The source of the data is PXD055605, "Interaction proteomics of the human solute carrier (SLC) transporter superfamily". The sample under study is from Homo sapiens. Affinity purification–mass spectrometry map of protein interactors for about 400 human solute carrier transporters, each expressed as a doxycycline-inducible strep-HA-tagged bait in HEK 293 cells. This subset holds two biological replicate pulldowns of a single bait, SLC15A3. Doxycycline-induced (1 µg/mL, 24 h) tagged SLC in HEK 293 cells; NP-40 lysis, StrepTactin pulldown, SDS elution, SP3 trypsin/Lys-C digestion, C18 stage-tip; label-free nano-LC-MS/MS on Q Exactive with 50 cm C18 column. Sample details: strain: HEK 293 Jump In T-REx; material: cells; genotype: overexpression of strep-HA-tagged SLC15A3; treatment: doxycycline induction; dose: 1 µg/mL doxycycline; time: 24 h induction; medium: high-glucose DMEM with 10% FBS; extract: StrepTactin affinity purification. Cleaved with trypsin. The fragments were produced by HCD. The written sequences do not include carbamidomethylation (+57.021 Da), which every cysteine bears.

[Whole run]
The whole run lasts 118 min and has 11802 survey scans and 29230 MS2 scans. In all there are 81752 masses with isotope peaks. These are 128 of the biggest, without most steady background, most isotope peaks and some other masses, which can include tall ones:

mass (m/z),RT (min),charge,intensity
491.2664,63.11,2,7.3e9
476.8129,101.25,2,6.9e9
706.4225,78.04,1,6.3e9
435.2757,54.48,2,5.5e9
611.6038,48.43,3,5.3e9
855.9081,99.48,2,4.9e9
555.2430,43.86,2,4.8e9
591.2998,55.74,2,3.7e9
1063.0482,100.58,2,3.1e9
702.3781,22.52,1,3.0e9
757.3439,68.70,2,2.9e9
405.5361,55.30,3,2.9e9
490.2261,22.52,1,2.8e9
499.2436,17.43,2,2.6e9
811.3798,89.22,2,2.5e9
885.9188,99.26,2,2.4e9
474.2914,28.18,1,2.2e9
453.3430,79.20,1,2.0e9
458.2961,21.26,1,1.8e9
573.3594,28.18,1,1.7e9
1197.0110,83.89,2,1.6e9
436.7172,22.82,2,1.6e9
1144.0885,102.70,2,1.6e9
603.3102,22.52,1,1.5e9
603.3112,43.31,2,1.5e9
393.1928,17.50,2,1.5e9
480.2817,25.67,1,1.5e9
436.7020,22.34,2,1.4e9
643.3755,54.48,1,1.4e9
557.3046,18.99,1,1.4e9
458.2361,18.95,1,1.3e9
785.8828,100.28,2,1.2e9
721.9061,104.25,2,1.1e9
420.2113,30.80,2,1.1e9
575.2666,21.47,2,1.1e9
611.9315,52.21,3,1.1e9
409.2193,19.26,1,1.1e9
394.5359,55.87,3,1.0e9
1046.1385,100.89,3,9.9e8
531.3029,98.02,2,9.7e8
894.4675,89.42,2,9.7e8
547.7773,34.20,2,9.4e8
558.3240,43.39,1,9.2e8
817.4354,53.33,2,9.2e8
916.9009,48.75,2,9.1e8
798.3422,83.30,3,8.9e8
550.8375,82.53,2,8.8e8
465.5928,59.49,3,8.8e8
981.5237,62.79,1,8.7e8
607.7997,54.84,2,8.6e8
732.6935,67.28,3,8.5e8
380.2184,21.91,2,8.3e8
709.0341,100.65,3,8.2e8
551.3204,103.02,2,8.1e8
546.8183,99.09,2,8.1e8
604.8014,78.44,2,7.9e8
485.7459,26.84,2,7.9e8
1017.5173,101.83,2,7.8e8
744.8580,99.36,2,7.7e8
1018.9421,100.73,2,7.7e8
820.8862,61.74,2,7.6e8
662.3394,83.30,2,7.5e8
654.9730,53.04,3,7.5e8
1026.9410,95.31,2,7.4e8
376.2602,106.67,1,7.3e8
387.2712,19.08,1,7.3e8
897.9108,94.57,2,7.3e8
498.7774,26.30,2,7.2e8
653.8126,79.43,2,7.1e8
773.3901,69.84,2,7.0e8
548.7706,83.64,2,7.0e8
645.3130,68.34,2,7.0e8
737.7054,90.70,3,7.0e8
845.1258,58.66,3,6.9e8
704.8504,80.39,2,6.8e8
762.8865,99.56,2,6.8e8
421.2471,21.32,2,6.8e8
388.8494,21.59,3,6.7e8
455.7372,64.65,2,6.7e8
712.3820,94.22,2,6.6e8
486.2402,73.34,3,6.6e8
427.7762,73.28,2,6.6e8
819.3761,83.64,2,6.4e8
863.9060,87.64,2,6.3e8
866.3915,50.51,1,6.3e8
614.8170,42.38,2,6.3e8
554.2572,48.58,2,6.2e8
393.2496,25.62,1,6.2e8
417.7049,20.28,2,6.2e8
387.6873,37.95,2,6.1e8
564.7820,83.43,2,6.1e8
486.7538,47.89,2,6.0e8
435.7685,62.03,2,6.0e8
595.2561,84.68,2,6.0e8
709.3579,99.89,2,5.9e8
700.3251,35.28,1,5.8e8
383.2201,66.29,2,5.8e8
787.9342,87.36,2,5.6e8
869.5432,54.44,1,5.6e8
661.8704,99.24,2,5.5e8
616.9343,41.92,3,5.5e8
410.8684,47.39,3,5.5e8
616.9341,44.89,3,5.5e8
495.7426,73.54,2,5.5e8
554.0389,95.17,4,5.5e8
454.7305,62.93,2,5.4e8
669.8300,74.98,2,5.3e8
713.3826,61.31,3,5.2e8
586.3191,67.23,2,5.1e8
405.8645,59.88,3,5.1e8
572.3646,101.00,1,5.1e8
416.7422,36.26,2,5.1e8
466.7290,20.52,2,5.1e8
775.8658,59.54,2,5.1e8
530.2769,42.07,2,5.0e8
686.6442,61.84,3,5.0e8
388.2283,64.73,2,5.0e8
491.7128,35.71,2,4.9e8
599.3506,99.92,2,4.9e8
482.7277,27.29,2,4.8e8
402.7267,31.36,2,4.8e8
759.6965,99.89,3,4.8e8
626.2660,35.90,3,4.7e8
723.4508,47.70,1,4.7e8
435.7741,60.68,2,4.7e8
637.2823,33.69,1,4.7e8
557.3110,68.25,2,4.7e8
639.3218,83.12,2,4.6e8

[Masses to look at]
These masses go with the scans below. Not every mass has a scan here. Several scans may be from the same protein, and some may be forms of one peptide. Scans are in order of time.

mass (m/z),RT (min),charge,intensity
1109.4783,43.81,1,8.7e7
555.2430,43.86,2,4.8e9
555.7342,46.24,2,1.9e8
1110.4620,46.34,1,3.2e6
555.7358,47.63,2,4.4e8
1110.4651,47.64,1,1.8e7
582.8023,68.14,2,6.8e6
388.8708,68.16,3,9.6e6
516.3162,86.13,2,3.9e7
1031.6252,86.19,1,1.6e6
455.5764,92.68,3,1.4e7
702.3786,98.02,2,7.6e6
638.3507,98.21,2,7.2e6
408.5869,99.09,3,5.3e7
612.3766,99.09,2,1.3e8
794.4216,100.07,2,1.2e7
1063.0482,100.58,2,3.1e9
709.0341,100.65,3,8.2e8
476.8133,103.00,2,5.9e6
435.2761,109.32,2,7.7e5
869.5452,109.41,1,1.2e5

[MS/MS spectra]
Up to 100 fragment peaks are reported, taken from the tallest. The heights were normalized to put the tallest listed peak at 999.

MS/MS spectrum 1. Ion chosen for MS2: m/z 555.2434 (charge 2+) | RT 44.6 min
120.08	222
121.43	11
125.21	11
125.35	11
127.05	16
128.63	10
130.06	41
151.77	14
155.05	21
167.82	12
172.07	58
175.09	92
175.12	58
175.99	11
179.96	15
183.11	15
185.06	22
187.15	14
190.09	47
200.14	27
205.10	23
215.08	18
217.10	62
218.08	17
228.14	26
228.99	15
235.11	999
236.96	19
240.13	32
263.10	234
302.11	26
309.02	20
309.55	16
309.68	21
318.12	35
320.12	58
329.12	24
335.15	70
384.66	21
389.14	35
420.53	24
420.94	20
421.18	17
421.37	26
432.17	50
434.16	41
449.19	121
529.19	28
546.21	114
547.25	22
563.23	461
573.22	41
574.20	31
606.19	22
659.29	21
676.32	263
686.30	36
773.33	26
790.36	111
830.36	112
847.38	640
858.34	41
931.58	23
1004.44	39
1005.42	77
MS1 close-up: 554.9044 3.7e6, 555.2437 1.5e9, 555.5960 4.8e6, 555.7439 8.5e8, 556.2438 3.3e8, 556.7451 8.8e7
Top hit: DFGNINNCR
Reliability: confident
Assigned peaks: {"y1": 175.12, "y2": 335.15, "y3": 449.19, "y4": 563.23, "y5": 676.32, "y6": 790.36, "y7": 847.38, "b2": 263.10, "b3": 320.12, "b4": 434.16, "b5": 547.25, "y2-NH3": 318.12, "y3-NH3": 432.17, "y4-NH3": 546.21, "y5-NH3": 659.29, "y6-NH3": 773.33, "y7-NH3": 830.36, "b3-H2O": 302.11, "a2": 235.11, "GN internal": 172.07, "NI-CO internal": 200.14, "FG internal": 205.10, "NI internal": 228.14, "imm(F)": 120.08}

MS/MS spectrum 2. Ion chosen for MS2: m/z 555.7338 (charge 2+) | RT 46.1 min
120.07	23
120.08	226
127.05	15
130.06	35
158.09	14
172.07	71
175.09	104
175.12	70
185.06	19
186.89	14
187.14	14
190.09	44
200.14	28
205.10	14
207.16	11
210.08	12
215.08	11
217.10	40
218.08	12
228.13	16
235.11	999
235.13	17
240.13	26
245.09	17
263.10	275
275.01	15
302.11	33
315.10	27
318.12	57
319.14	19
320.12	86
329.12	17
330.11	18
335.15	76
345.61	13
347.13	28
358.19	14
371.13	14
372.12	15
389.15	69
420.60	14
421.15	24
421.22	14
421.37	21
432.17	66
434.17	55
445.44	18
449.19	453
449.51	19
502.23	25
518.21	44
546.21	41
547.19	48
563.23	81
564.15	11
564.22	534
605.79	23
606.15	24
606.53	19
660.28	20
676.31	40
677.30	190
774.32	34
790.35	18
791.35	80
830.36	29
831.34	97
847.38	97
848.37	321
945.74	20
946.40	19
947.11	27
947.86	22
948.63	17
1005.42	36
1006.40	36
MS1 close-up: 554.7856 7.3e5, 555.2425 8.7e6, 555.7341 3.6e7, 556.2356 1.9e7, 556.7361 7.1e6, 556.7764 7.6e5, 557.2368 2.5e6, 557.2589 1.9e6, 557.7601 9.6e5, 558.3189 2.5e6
Relative to scan 1, the neutral mass is about 0.98 Da heavier. Recurring here: that scan's b2, b3, b4, y1, y2 and y3. Moved by the same mass: that scan's y4 to 564.22, y5 to 677.30, y6 to 791.35, y7 to 848.37.
Top hit: DFGNIN[Deamidated]NCR
Reliability: confident
Assigned peaks: {"y1": 175.12, "y2": 335.15, "y3": 449.19, "y4": 564.22, "y5": 677.30, "y6": 791.35, "y7": 848.37, "b2": 263.10, "b3": 320.12, "b4": 434.17, "y1-NH3": 158.09, "y2-NH3": 318.12, "y3-NH3": 432.17, "y4-H2O": 546.21, "y4-NH3": 547.19, "y5-NH3": 660.28, "y6-NH3": 774.32, "y7-NH3": 831.34, "b2-H2O": 245.09, "b3-H2O": 302.11, "a2": 235.11, "GN internal": 172.07, "NI-CO internal": 200.14, "FG internal": 205.10, "NI internal": 228.13, "FGN internal": 319.14, "imm(F)": 120.08}

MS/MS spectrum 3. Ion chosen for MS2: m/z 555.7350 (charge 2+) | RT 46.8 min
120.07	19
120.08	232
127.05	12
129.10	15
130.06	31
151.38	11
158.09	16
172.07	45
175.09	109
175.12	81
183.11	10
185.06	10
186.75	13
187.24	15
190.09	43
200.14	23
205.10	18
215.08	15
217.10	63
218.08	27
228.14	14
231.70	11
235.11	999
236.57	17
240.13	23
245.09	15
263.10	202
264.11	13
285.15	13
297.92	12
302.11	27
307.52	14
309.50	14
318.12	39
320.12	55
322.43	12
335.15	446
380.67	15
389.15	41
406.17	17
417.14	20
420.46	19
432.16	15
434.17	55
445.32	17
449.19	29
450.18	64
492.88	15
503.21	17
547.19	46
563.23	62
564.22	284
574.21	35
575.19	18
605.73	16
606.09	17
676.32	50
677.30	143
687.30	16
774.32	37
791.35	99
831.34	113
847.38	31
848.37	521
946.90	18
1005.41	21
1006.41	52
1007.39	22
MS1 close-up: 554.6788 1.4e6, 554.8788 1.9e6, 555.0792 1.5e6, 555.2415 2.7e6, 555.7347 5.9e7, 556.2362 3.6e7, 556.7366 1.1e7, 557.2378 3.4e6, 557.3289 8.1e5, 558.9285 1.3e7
The same precursor as scan 2. A modification may sit on another residue here, which would move the fragments between the two sites. The peaks in common include that scan's b3, b4, y1, y2, y4, y5, y6 and y7.
Top hit: DFGNINN[Deamidated]CR
Reliability: fairly confident
Assigned peaks: {"y1": 175.12, "y2": 335.15, "y3": 450.18, "y4": 564.22, "y5": 677.30, "y6": 791.35, "y7": 848.37, "b2": 263.10, "b3": 320.12, "b4": 434.17, "y1-NH3": 158.09, "y2-NH3": 318.12, "y3-H2O": 432.16, "y4-NH3": 547.19, "y6-NH3": 774.32, "y7-NH3": 831.34, "b2-H2O": 245.09, "b3-H2O": 302.11, "b4-NH3": 417.14, "a2": 235.11, "a4": 406.17, "GN internal": 172.07, "NI-CO internal": 200.14, "FG internal": 205.10, "NI internal": 228.14, "GNI internal": 285.15, "imm(F)": 120.08}

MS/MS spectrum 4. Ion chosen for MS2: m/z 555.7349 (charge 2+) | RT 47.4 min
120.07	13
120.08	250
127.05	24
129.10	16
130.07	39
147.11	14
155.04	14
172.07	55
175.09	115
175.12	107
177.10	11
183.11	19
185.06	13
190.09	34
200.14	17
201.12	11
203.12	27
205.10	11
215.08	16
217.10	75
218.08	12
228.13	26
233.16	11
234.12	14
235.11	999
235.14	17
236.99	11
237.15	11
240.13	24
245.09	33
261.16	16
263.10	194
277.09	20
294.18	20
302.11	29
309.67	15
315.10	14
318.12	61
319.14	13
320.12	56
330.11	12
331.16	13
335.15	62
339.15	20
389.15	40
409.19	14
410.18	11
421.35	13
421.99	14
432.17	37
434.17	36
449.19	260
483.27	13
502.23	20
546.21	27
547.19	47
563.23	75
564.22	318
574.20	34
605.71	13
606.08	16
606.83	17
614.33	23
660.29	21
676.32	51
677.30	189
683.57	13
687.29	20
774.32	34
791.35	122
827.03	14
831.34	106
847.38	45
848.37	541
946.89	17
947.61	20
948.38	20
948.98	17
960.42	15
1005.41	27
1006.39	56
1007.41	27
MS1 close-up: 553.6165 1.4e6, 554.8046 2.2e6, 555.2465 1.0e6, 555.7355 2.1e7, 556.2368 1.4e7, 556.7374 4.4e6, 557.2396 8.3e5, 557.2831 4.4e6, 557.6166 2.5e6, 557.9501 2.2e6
The same precursor as scan 3. A modification may sit on another residue here, which would move the fragments between the two sites. Recurring here: scan 3's b3, b4, y1, y2, y4, y5, y6 and y7.
Top hit: DFGNIN[Deamidated]NCR
Reliability: confident
Assigned peaks: {"y1": 175.12, "y2": 335.15, "y3": 449.19, "y4": 564.22, "y5": 677.30, "y5²⁺": 339.15, "y6": 791.35, "y7": 848.37, "b2": 263.10, "b3": 320.12, "b4": 434.17, "y2-NH3": 318.12, "y3-NH3": 432.17, "y4-H2O": 546.21, "y4-NH3": 547.19, "y6-NH3": 774.32, "y7-NH3": 831.34, "b2-H2O": 245.09, "b3-H2O": 302.11, "a2": 235.11, "GN internal": 172.07, "FG-CO internal": 177.10, "NI-CO internal": 200.14, "FG internal": 205.10, "NI internal": 228.13, "FGN internal": 319.14, "imm(F)": 120.08}

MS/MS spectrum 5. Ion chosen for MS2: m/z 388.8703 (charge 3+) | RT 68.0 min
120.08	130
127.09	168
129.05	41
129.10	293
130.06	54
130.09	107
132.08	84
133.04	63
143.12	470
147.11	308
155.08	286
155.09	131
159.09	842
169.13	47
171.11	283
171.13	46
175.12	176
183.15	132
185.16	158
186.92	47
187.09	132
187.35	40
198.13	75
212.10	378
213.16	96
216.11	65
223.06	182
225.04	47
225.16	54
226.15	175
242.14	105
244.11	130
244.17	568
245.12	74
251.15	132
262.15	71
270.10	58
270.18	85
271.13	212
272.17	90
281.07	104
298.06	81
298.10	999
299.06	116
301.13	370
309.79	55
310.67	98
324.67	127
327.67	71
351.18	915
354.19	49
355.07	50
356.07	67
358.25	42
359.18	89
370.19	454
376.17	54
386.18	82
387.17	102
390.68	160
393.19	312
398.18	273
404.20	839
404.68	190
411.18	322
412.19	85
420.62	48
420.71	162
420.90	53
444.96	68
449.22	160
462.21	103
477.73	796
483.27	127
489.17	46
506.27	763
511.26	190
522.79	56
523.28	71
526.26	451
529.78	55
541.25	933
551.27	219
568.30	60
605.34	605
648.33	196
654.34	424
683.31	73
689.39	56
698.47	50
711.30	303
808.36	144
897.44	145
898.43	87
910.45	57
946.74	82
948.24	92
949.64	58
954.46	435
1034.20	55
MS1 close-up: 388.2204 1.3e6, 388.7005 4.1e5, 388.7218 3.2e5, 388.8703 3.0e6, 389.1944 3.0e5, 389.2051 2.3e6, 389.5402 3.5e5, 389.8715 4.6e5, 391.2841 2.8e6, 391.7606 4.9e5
Top hit: LPGGWLHCPK
Reliability: confident
Assigned peaks: {"y1": 147.11, "y2": 244.17, "y3": 404.20, "y4": 541.25, "y4²⁺": 271.13, "y5": 654.34, "y5²⁺": 327.67, "y6²⁺": 420.71, "y7": 897.44, "y7²⁺": 449.22, "y8": 954.46, "y8²⁺": 477.73, "y9²⁺": 526.26, "y9³⁺": 351.18, "b5": 511.26, "y1-H2O": 129.10, "y1-NH3": 130.09, "y2-H2O": 226.15, "y3-NH3": 387.17, "y6-NH3²⁺": 412.19, "a2": 183.15, "a5": 483.27, "PGG internal": 212.10, "GGW internal": 301.13, "PGGW internal": 398.18, "LHC internal": 411.18, "PGGWLH internal": 648.33, "imm(C(cam))": 133.04, "imm(W)": 159.09}

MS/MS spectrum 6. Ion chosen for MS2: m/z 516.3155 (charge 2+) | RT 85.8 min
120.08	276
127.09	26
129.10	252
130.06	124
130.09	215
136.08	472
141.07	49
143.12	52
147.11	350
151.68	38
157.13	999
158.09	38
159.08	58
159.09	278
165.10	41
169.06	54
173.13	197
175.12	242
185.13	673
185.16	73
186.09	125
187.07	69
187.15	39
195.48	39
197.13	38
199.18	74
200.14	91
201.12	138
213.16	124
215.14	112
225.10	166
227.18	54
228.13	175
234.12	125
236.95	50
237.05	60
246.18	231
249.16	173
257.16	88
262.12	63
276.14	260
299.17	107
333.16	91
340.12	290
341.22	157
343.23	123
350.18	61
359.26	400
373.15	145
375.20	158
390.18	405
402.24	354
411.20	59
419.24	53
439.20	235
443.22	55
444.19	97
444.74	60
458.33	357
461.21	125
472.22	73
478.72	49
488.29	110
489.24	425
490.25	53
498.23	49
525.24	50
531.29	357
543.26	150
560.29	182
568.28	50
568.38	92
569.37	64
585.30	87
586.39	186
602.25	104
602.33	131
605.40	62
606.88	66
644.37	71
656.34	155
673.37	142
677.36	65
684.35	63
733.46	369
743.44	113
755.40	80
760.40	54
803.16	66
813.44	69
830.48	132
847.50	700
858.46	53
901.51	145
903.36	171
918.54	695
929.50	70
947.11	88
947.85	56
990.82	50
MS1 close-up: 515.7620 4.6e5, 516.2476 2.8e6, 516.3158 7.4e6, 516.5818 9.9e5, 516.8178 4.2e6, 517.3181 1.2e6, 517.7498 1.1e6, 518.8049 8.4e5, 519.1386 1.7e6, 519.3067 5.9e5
Top hit: IANFQVLVK
Reliability: confident
Assigned peaks: {"y1": 147.11, "y2": 246.18, "y3": 359.26, "y4": 458.33, "y5": 586.39, "y6": 733.46, "y7": 847.50, "y8": 918.54, "b2": 185.13, "b3": 299.17, "b6": 673.37, "y1-H2O": 129.10, "y1-NH3": 130.09, "y5-NH3": 569.37, "y7-NH3": 830.48, "y8-NH3": 901.51, "b6-NH3": 656.34, "a2": 157.13, "ANF internal": 333.16, "QVL internal": 341.22, "FQV internal": 375.20, "NFQ internal": 390.18, "ANFQ internal": 461.21, "FQVL internal": 488.29, "NFQV internal": 489.24, "imm(F)": 120.08}

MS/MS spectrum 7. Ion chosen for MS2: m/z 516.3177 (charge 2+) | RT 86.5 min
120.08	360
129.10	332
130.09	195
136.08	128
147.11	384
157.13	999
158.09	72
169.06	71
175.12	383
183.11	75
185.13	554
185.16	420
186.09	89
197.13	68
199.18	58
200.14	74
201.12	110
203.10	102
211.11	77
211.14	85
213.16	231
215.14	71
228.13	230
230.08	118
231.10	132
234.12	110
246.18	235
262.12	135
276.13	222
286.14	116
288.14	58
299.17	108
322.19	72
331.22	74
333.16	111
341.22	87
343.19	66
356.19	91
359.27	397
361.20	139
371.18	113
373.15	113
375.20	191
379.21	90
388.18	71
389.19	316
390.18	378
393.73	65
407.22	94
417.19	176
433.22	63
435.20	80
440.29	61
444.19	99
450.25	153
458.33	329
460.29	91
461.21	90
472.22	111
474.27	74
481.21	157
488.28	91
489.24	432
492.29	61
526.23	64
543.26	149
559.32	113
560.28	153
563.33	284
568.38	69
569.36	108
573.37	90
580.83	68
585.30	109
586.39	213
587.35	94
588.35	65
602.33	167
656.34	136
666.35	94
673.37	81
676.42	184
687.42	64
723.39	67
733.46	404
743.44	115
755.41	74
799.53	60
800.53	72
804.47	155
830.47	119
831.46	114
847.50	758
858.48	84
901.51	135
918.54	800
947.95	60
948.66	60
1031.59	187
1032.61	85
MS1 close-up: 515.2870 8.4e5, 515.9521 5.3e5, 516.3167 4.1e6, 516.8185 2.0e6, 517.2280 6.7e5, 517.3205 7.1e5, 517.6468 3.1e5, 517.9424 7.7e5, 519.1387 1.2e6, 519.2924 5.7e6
The same precursor as scan 6. The peaks in common include that scan's y1, y2, y3, y4, y5, y6, y7 and y8.
Top hit: IANFQVLVK
Reliability: confident
Assigned peaks: {"y1": 147.11, "y2": 246.18, "y3": 359.27, "y4": 458.33, "y5": 586.39, "y6": 733.46, "y7": 847.50, "y8": 918.54, "b2": 185.13, "b3": 299.17, "b6": 673.37, "y1-H2O": 129.10, "y1-NH3": 130.09, "y5-NH3": 569.36, "y7-NH3": 830.47, "y8-NH3": 901.51, "b6-NH3": 656.34, "a2": 157.13, "ANF internal": 333.16, "QVL internal": 341.22, "FQV internal": 375.20, "NFQ internal": 390.18, "QVLV internal": 440.29, "ANFQ internal": 461.21, "FQVL internal": 488.28, "NFQV internal": 489.24, "imm(F)": 120.08}

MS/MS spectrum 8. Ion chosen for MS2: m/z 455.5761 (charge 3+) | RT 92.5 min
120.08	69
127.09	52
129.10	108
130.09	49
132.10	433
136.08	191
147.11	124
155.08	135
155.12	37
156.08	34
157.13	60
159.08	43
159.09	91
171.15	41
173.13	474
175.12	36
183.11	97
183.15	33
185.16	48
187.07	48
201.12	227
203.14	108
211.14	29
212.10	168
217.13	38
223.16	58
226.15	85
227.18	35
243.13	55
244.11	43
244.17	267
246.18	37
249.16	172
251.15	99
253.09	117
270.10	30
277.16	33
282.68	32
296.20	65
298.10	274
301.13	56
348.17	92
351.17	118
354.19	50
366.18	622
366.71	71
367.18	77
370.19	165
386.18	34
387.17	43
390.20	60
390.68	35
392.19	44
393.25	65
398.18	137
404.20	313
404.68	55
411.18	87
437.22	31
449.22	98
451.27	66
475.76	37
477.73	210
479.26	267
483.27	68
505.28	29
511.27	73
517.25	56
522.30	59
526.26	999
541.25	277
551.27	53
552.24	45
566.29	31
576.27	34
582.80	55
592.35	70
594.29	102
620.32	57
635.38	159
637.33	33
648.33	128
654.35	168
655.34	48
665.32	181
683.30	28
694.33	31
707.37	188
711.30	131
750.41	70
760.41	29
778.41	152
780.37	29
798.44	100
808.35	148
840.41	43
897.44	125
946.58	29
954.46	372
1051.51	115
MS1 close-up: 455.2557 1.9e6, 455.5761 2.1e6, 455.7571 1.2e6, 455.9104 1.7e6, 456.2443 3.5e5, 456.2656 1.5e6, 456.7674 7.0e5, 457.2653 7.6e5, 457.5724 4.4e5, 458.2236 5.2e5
Compared with scan 5, the neutral mass is about 200.12 Da heavier. Recurring here: scan 5's y3, y4, y7, y7²⁺, y8, y8²⁺, y9²⁺ and y9³⁺.
Top hit: LSLPGGWLHCPK
Reliability: confident
Assigned peaks: {"y1": 147.11, "y2": 244.17, "y3": 404.20, "y4": 541.25, "y6": 840.41, "y7": 897.44, "y7²⁺": 449.22, "y8": 954.46, "y8²⁺": 477.73, "y9": 1051.51, "y9²⁺": 526.26, "y9³⁺": 351.17, "y10²⁺": 582.80, "b2": 201.12, "y1-H2O": 129.10, "y1-NH3": 130.09, "y2-H2O": 226.15, "y3-H2O": 386.18, "y3-NH3": 387.17, "b2-H2O": 183.11, "b3-H2O": 296.20, "b4-H2O": 393.25, "a2": 173.13, "PGG internal": 212.10, "GGW internal": 301.13, "PGGW internal": 398.18, "LHC internal": 411.18, "PGGWLH internal": 648.33, "imm(W)": 159.09}

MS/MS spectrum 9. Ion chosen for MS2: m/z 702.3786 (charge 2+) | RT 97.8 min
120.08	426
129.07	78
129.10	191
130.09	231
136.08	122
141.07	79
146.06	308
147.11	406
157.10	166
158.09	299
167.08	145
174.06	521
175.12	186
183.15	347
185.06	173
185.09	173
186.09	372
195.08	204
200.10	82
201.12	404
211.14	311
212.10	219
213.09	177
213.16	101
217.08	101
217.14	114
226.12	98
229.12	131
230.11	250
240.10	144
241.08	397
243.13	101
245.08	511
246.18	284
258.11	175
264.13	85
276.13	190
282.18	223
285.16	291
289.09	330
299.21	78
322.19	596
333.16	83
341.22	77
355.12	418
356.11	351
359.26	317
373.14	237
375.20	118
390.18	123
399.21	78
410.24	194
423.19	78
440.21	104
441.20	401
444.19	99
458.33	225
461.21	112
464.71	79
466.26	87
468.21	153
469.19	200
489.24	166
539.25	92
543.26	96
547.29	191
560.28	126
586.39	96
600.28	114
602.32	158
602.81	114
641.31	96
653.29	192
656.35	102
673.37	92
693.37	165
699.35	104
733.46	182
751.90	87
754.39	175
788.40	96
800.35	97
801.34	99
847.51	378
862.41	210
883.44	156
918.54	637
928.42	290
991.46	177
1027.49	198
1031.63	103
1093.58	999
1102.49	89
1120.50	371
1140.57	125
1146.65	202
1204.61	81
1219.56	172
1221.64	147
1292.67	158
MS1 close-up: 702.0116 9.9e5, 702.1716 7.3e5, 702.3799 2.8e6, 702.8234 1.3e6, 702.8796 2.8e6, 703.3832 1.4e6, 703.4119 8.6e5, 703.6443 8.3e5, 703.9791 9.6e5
Compared with scan 7, this peptide measures about 372.12 Da heavier. Recurring here: scan 7's y1, y2, y3, y4, y5, y6, y7 and y8.
Top hit: QEDIANFQVLVK
Reliability: confident
Assigned peaks: {"y1": 147.11, "y2": 246.18, "y3": 359.26, "y4": 458.33, "y5": 586.39, "y6": 733.46, "y7": 847.51, "y8": 918.54, "y9": 1031.63, "y10": 1146.65, "b2": 258.11, "b3": 373.14, "y1-H2O": 129.10, "y1-NH3": 130.09, "b2-H2O": 240.10, "b2-NH3": 241.08, "b3-H2O": 355.12, "b3-NH3": 356.11, "b4-H2O": 468.21, "b4-NH3": 469.19, "b5-H2O": 539.25, "b6-H2O": 653.29, "b7-H2O": 800.35, "b7-NH3": 801.34, "b8-H2O": 928.42, "b9-H2O": 1027.49, "b10-H2O": 1140.57, "a2": 230.11, "parent-H2O²⁺": 693.37, "ANF internal": 333.16, "QVL internal": 341.22, "FQV internal": 375.20, "NFQ internal": 390.18, "ANFQ internal": 461.21, "NFQV internal": 489.24, "imm(F)": 120.08}

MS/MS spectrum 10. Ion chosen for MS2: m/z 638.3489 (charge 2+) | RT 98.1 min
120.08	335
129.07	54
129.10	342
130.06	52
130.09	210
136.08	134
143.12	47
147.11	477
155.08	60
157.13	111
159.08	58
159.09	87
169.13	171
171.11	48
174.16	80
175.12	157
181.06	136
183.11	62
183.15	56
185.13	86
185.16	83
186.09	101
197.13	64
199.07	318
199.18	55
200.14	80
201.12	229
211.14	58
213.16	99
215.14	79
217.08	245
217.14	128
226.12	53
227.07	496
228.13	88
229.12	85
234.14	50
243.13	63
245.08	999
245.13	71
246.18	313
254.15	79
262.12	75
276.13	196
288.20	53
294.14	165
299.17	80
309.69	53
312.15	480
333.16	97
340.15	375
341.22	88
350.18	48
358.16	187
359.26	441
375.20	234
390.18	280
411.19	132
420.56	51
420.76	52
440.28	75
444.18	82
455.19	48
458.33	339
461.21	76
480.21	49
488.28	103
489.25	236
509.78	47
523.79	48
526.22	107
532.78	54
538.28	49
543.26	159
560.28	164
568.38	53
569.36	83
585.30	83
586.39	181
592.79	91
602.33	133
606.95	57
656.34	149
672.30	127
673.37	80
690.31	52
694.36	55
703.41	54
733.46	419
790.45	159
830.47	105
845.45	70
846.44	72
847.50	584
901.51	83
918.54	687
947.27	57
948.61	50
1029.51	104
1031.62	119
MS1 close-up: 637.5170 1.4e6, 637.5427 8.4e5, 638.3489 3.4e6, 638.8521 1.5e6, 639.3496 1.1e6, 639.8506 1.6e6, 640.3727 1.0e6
Against scan 9, the neutral mass is about 128.06 Da lighter. Recurring here: scan 9's y2, y3, y4, y5, y6, y7, y8 and y9. Shifted by that mass: that scan's b3 to 245.08 (b2 here).
Top hit: EDIANFQVLVK
Reliability: confident
Assigned peaks: {"y1": 147.11, "y2": 246.18, "y3": 359.26, "y4": 458.33, "y5": 586.39, "y6": 733.46, "y7": 847.50, "y8": 918.54, "y9": 1031.62, "b2": 245.08, "b3": 358.16, "b6": 690.31, "y1-H2O": 129.10, "y1-NH3": 130.09, "y5-NH3": 569.36, "y7-NH3": 830.47, "y8-NH3": 901.51, "b2-H2O": 227.07, "b3-H2O": 340.15, "b4-H2O": 411.19, "b5-NH3": 526.22, "b6-H2O": 672.30, "a2": 217.08, "IA-CO internal": 157.13, "IA internal": 185.13, "VL-CO internal": 185.16, "AN internal": 186.09, "QV-CO internal": 200.14, "DI-CO internal": 201.12, "VL internal": 213.16, "QV internal": 228.13, "DI internal": 229.12, "NF internal": 262.12, "FQ internal": 276.13, "IAN internal": 299.17, "ANF internal": 333.16, "QVL internal": 341.22, "FQV internal": 375.20, "NFQ internal": 390.18, "QVLV internal": 440.28, "ANFQ internal": 461.21, "FQVL internal": 488.28, "NFQV internal": 489.25, "imm(F)": 120.08}

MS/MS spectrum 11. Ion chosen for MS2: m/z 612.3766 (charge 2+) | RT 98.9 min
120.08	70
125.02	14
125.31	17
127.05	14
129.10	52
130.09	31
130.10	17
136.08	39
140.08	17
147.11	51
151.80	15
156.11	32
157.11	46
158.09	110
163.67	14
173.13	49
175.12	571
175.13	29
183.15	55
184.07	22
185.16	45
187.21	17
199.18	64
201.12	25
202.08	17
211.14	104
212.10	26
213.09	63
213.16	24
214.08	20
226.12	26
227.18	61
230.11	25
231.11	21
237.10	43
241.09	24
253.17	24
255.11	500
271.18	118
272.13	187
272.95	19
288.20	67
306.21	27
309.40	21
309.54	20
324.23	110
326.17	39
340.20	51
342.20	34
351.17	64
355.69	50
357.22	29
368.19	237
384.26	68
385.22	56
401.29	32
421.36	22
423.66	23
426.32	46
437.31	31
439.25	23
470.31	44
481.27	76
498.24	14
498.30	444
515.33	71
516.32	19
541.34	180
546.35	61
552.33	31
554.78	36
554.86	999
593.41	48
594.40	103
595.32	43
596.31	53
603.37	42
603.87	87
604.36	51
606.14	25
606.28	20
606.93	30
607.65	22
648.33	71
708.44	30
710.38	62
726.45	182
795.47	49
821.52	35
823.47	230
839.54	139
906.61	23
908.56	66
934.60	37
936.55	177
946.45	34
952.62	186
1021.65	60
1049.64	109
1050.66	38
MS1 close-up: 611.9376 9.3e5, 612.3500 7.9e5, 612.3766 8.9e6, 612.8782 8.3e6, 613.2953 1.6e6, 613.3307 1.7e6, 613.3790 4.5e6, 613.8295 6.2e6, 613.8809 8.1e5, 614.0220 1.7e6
Top hit: DRLIDPLLLR
Reliability: confident
Assigned peaks: {"y1": 175.12, "y2": 288.20, "y3": 401.29, "y5²⁺": 306.21, "y6": 726.45, "y7": 839.54, "y8": 952.62, "y9²⁺": 554.86, "b2": 272.13, "b3": 385.22, "b4": 498.30, "b6": 710.38, "b6²⁺": 355.69, "b7": 823.47, "b8": 936.55, "b9": 1049.64, "y1-H2O": 157.11, "y1-NH3": 158.09, "y2-NH3": 271.18, "y3-NH3": 384.26, "y5-NH3": 594.40, "y6-H2O": 708.44, "y7-H2O": 821.52, "y8-H2O": 934.60, "y9-NH3²⁺": 546.35, "b2-NH3": 255.11, "b3-NH3": 368.19, "b4-NH3": 481.27, "b5-H2O": 595.32, "b5-NH3": 596.31, "b9-H2O²⁺": 516.32, "a3": 357.22, "a4": 470.31, "a7": 795.47, "parent-H2O²⁺": 603.37, "parent-NH3²⁺": 603.87, "PL-CO internal": 183.15, "LI-CO internal": 199.18, "PL internal": 211.14, "DP internal": 213.09, "LI internal": 227.18, "PLL internal": 324.23, "IDP internal": 326.17, "LID internal": 342.20, "PLLL internal": 437.31, "LIDP internal": 439.25}

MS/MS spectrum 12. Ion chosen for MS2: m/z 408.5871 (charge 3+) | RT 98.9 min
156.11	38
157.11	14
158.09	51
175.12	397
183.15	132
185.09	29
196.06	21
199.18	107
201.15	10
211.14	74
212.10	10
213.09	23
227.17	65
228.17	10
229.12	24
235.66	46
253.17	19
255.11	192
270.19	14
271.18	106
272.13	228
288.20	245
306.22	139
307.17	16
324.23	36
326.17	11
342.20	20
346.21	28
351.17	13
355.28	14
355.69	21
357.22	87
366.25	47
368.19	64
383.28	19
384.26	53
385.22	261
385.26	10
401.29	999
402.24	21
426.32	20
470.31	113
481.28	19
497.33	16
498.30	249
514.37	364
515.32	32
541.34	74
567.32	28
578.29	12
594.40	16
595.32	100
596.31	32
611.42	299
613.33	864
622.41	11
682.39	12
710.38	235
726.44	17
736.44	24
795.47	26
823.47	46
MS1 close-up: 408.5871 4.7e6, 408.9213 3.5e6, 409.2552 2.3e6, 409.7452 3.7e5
Same neutral mass as scan 11, in a different charge state and at about the same time. Shared peaks include that scan's b6, b6²⁺, b7, y1, y2, y3, y5²⁺ and y6.
Top hit: DRLIDPLLLR
Reliability: confident
Assigned peaks: {"y1": 175.12, "y2": 288.20, "y3": 401.29, "y3²⁺": 201.15, "y4": 514.37, "y5": 611.42, "y5²⁺": 306.22, "y6": 726.44, "b2": 272.13, "b3": 385.22, "b4": 498.30, "b5": 613.33, "b5²⁺": 307.17, "b6": 710.38, "b6²⁺": 355.69, "b7": 823.47, "y1-H2O": 157.11, "y1-NH3": 158.09, "y2-H2O": 270.19, "y2-NH3": 271.18, "y3-H2O": 383.28, "y3-NH3": 384.26, "y5-NH3": 594.40, "b2-NH3": 255.11, "b3-NH3": 368.19, "b4-NH3": 481.28, "b5-H2O": 595.32, "a3": 357.22, "a4": 470.31, "a6": 682.39, "a7": 795.47, "PL-CO internal": 183.15, "DP-CO internal": 185.09, "LI-CO internal": 199.18, "PL internal": 211.14, "DP internal": 213.09, "LI internal": 227.17, "ID internal": 229.12, "PLL internal": 324.23, "IDP internal": 326.17, "LID internal": 342.20}

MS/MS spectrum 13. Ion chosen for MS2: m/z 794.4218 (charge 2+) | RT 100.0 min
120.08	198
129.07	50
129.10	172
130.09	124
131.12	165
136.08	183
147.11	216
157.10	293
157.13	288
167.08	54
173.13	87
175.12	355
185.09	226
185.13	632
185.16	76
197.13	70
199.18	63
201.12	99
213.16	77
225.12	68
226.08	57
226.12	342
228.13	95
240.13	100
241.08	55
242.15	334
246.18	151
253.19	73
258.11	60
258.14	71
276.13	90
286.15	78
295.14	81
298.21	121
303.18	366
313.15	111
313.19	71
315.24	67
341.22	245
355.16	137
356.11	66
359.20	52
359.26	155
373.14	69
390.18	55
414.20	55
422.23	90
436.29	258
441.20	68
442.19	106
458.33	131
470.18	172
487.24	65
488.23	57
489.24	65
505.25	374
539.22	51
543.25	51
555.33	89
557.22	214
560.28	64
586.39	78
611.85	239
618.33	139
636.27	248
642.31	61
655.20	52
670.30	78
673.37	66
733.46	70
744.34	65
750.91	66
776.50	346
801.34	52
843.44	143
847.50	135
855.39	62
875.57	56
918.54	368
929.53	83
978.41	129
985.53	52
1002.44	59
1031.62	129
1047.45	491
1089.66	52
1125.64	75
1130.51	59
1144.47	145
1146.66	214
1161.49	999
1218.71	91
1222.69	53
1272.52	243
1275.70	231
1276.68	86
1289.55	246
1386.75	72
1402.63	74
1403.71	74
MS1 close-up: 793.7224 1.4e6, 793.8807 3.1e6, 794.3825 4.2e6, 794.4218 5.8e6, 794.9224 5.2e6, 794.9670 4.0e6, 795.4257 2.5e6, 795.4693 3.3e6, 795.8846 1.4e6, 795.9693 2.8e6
Compared with scan 9, the neutral mass is about 184.09 Da heavier. Shared peaks include scan 9's y3, y4, y5, y6, y7, y8, y9 and y10. Moved by the same mass: scan 9's b2 to 442.19 (b4 here), b3 to 557.22 (b5 here).
Top hit: SPQEDIANFQVLVK
Reliability: confident
Assigned peaks: {"y1": 147.11, "y2": 246.18, "y3": 359.26, "y4": 458.33, "y5": 586.39, "y6": 733.46, "y7": 847.50, "y8": 918.54, "y9": 1031.62, "y10": 1146.66, "y11": 1275.70, "y13²⁺": 750.91, "b2": 185.09, "b3": 313.15, "b4": 442.19, "b5": 557.22, "b6": 670.30, "b8": 855.39, "b9": 1002.44, "b10": 1130.51, "y1-H2O": 129.10, "y1-NH3": 130.09, "b2-H2O": 167.08, "b3-H2O": 295.14, "a2": 157.10, "a4": 414.20, "a6": 642.31, "QVL internal": 341.22, "PQE internal": 355.16, "QED internal": 373.14, "NFQ internal": 390.18, "PQED internal": 470.18, "NFQV internal": 489.24, "imm(F)": 120.08}

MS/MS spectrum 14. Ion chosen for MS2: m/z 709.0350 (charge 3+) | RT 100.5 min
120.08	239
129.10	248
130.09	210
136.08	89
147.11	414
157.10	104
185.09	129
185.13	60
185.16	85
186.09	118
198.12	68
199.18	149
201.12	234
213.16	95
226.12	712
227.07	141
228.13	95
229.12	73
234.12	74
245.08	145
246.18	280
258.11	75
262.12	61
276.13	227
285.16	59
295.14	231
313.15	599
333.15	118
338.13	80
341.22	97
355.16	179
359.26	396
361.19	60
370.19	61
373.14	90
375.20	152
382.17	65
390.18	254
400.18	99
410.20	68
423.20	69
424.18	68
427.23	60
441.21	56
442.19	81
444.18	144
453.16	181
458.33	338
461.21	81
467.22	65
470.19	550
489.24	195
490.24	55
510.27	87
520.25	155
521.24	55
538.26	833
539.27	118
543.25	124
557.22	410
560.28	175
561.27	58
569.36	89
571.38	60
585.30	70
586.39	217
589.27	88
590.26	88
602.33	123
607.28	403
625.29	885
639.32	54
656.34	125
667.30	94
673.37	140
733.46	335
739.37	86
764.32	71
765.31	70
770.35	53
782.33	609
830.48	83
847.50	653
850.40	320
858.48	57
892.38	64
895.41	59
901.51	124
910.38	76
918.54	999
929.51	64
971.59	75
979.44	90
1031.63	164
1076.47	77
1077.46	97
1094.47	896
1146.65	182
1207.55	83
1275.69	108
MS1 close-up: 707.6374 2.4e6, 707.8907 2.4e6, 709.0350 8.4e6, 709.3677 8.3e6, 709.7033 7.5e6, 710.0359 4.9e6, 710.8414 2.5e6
Compared with scan 13, the neutral mass is about 537.25 Da heavier. Shared peaks include that scan's y4, y5, y6, y7, y8, y9, y10 and y11. Shifted by that mass: that scan's b5 to 1094.47 (b11 here), b6 to 1207.55 (b12 here).
Top hit: SPQPGASPQEDIANFQVLVK
Reliability: confident
Assigned peaks: {"y1": 147.11, "y2": 246.18, "y3": 359.26, "y4": 458.33, "y5": 586.39, "y6": 733.46, "y7": 847.50, "y8": 918.54, "y9": 1031.63, "y10": 1146.65, "y11": 1275.69, "b2": 185.09, "b3": 313.15, "b4": 410.20, "b5": 467.22, "b6": 538.26, "b7": 625.29, "b9": 850.40, "b11": 1094.47, "b12": 1207.55, "y1-H2O": 129.10, "y1-NH3": 130.09, "y5-NH3": 569.36, "y7-NH3": 830.48, "y8-NH3": 901.51, "b3-H2O": 295.14, "b6-H2O": 520.25, "b7-H2O": 607.28, "b11-H2O": 1076.47, "a2": 157.10, "a3": 285.16, "a6": 510.27, "IA internal": 185.13, "VL-CO internal": 185.16, "AN internal": 186.09, "PQ-CO internal": 198.12, "DI-CO internal": 201.12, "VL internal": 213.16, "PQ internal": 226.12, "ED-H2O internal": 227.07, "QV internal": 228.13, "DI internal": 229.12, "NF-CO internal": 234.12, "ED internal": 245.08, "QE internal": 258.11, "NF internal": 262.12, "FQ internal": 276.13, "ANF internal": 333.15, "QVL internal": 341.22, "PQE internal": 355.16, "FQV internal": 375.20, "NFQ internal": 390.18, "PQED internal": 470.19, "NFQV internal": 489.24, "imm(F)": 120.08, "b11-H2O iso1": 1077.46}

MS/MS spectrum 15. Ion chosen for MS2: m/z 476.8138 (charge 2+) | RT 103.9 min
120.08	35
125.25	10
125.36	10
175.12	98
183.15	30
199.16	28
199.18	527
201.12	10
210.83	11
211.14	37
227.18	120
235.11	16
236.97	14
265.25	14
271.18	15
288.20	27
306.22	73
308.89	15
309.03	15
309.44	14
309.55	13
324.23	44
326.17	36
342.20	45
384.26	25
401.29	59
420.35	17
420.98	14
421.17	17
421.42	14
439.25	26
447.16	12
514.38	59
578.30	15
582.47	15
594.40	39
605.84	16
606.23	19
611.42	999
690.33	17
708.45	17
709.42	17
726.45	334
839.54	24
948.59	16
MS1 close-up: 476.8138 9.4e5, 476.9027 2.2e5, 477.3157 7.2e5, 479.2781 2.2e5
Against scan 11, the neutral mass is about 271.13 Da lighter. Recurring here: scan 11's y1, y2, y3, y5²⁺, y6 and y7. Shifted by that mass: that scan's b4 to 227.18 (b2 here), b6 to 439.25 (b4 here).
Top hit: LIDPLLLR
Reliability: confident
Assigned peaks: {"y1": 175.12, "y2": 288.20, "y3": 401.29, "y4": 514.38, "y5": 611.42, "y5²⁺": 306.22, "y6": 726.45, "y7": 839.54, "b2": 227.18, "b3": 342.20, "b4": 439.25, "y2-NH3": 271.18, "y3-NH3": 384.26, "y5-NH3": 594.40, "y6-H2O": 708.45, "y6-NH3": 709.42, "a2": 199.18, "PL-CO internal": 183.15, "PL internal": 211.14, "PLL internal": 324.23, "IDP internal": 326.17}

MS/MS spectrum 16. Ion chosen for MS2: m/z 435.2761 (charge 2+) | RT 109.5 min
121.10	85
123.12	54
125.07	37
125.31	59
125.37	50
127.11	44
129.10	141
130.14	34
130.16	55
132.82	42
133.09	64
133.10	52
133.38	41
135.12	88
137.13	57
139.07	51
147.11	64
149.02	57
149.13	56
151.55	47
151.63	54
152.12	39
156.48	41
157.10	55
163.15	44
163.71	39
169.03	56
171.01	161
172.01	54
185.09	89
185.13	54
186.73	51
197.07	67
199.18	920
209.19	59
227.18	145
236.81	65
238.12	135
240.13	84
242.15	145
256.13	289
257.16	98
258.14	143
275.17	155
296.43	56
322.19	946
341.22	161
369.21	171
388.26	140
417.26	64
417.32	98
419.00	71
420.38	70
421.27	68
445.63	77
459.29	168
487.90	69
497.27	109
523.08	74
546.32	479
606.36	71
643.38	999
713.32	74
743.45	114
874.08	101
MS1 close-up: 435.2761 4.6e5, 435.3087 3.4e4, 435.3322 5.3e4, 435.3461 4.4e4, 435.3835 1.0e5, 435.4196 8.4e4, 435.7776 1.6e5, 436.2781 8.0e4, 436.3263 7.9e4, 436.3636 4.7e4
Top hit: LLPSALQK
Reliability: confident
Assigned peaks: {"y1": 147.11, "y2": 275.17, "y3": 388.26, "y4": 459.29, "y5": 546.32, "y6": 643.38, "y6²⁺": 322.19, "b2": 227.18, "y1-H2O": 129.10, "y2-H2O": 257.16, "y2-NH3": 258.14, "a2": 199.18, "PS-CO internal": 157.10, "PS internal": 185.09, "AL internal": 185.13, "PSA-H2O internal": 238.12, "LQ internal": 242.15, "PSA internal": 256.13, "LPSA internal": 369.21, "PSALQ internal": 497.27}

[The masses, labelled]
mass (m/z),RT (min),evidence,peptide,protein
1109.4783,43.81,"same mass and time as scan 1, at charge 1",DFGNINNCR,SLC15A3
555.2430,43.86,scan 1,DFGNINNCR,SLC15A3
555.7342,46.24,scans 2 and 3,DFGNIN[Deamidated]NCR,SLC15A3
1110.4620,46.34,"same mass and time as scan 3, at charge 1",DFGNINN[Deamidated]CR,SLC15A3
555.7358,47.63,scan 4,DFGNIN[Deamidated]NCR,SLC15A3
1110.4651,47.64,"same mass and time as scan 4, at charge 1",DFGNIN[Deamidated]NCR,SLC15A3
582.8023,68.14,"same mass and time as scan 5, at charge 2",LPGGWLHCPK,SLC15A3
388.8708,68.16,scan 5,LPGGWLHCPK,SLC15A3
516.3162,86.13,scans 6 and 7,IANFQVLVK,SLC15A3
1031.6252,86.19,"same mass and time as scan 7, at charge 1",IANFQVLVK,SLC15A3
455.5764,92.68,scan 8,LSLPGGWLHCPK,SLC15A3
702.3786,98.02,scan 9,QEDIANFQVLVK,SLC15A3
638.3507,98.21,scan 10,EDIANFQVLVK,SLC15A3
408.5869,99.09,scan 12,DRLIDPLLLR,SLC15A3
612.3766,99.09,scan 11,DRLIDPLLLR,SLC15A3
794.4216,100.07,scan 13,SPQEDIANFQVLVK,SLC15A3
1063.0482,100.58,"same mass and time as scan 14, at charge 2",SPQPGASPQEDIANFQVLVK,SLC15A3
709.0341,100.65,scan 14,SPQPGASPQEDIANFQVLVK,SLC15A3
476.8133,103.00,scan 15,LIDPLLLR,SLC15A3
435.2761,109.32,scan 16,LLPSALQK,SLC15A3
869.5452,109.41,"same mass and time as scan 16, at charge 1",LLPSALQK,SLC15A3

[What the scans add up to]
- Scans 1, 2, 3, 4, 5, 6, 7, 8, 9, 10, 11, 12, 13, 14, 15 and 16: 11 peptides of Solute carrier family 15 member 3 (SLC15A3, Q8IY34). These scans cover residues 296-315, 391-400, 403-410 and 517-537 of its 581 residues.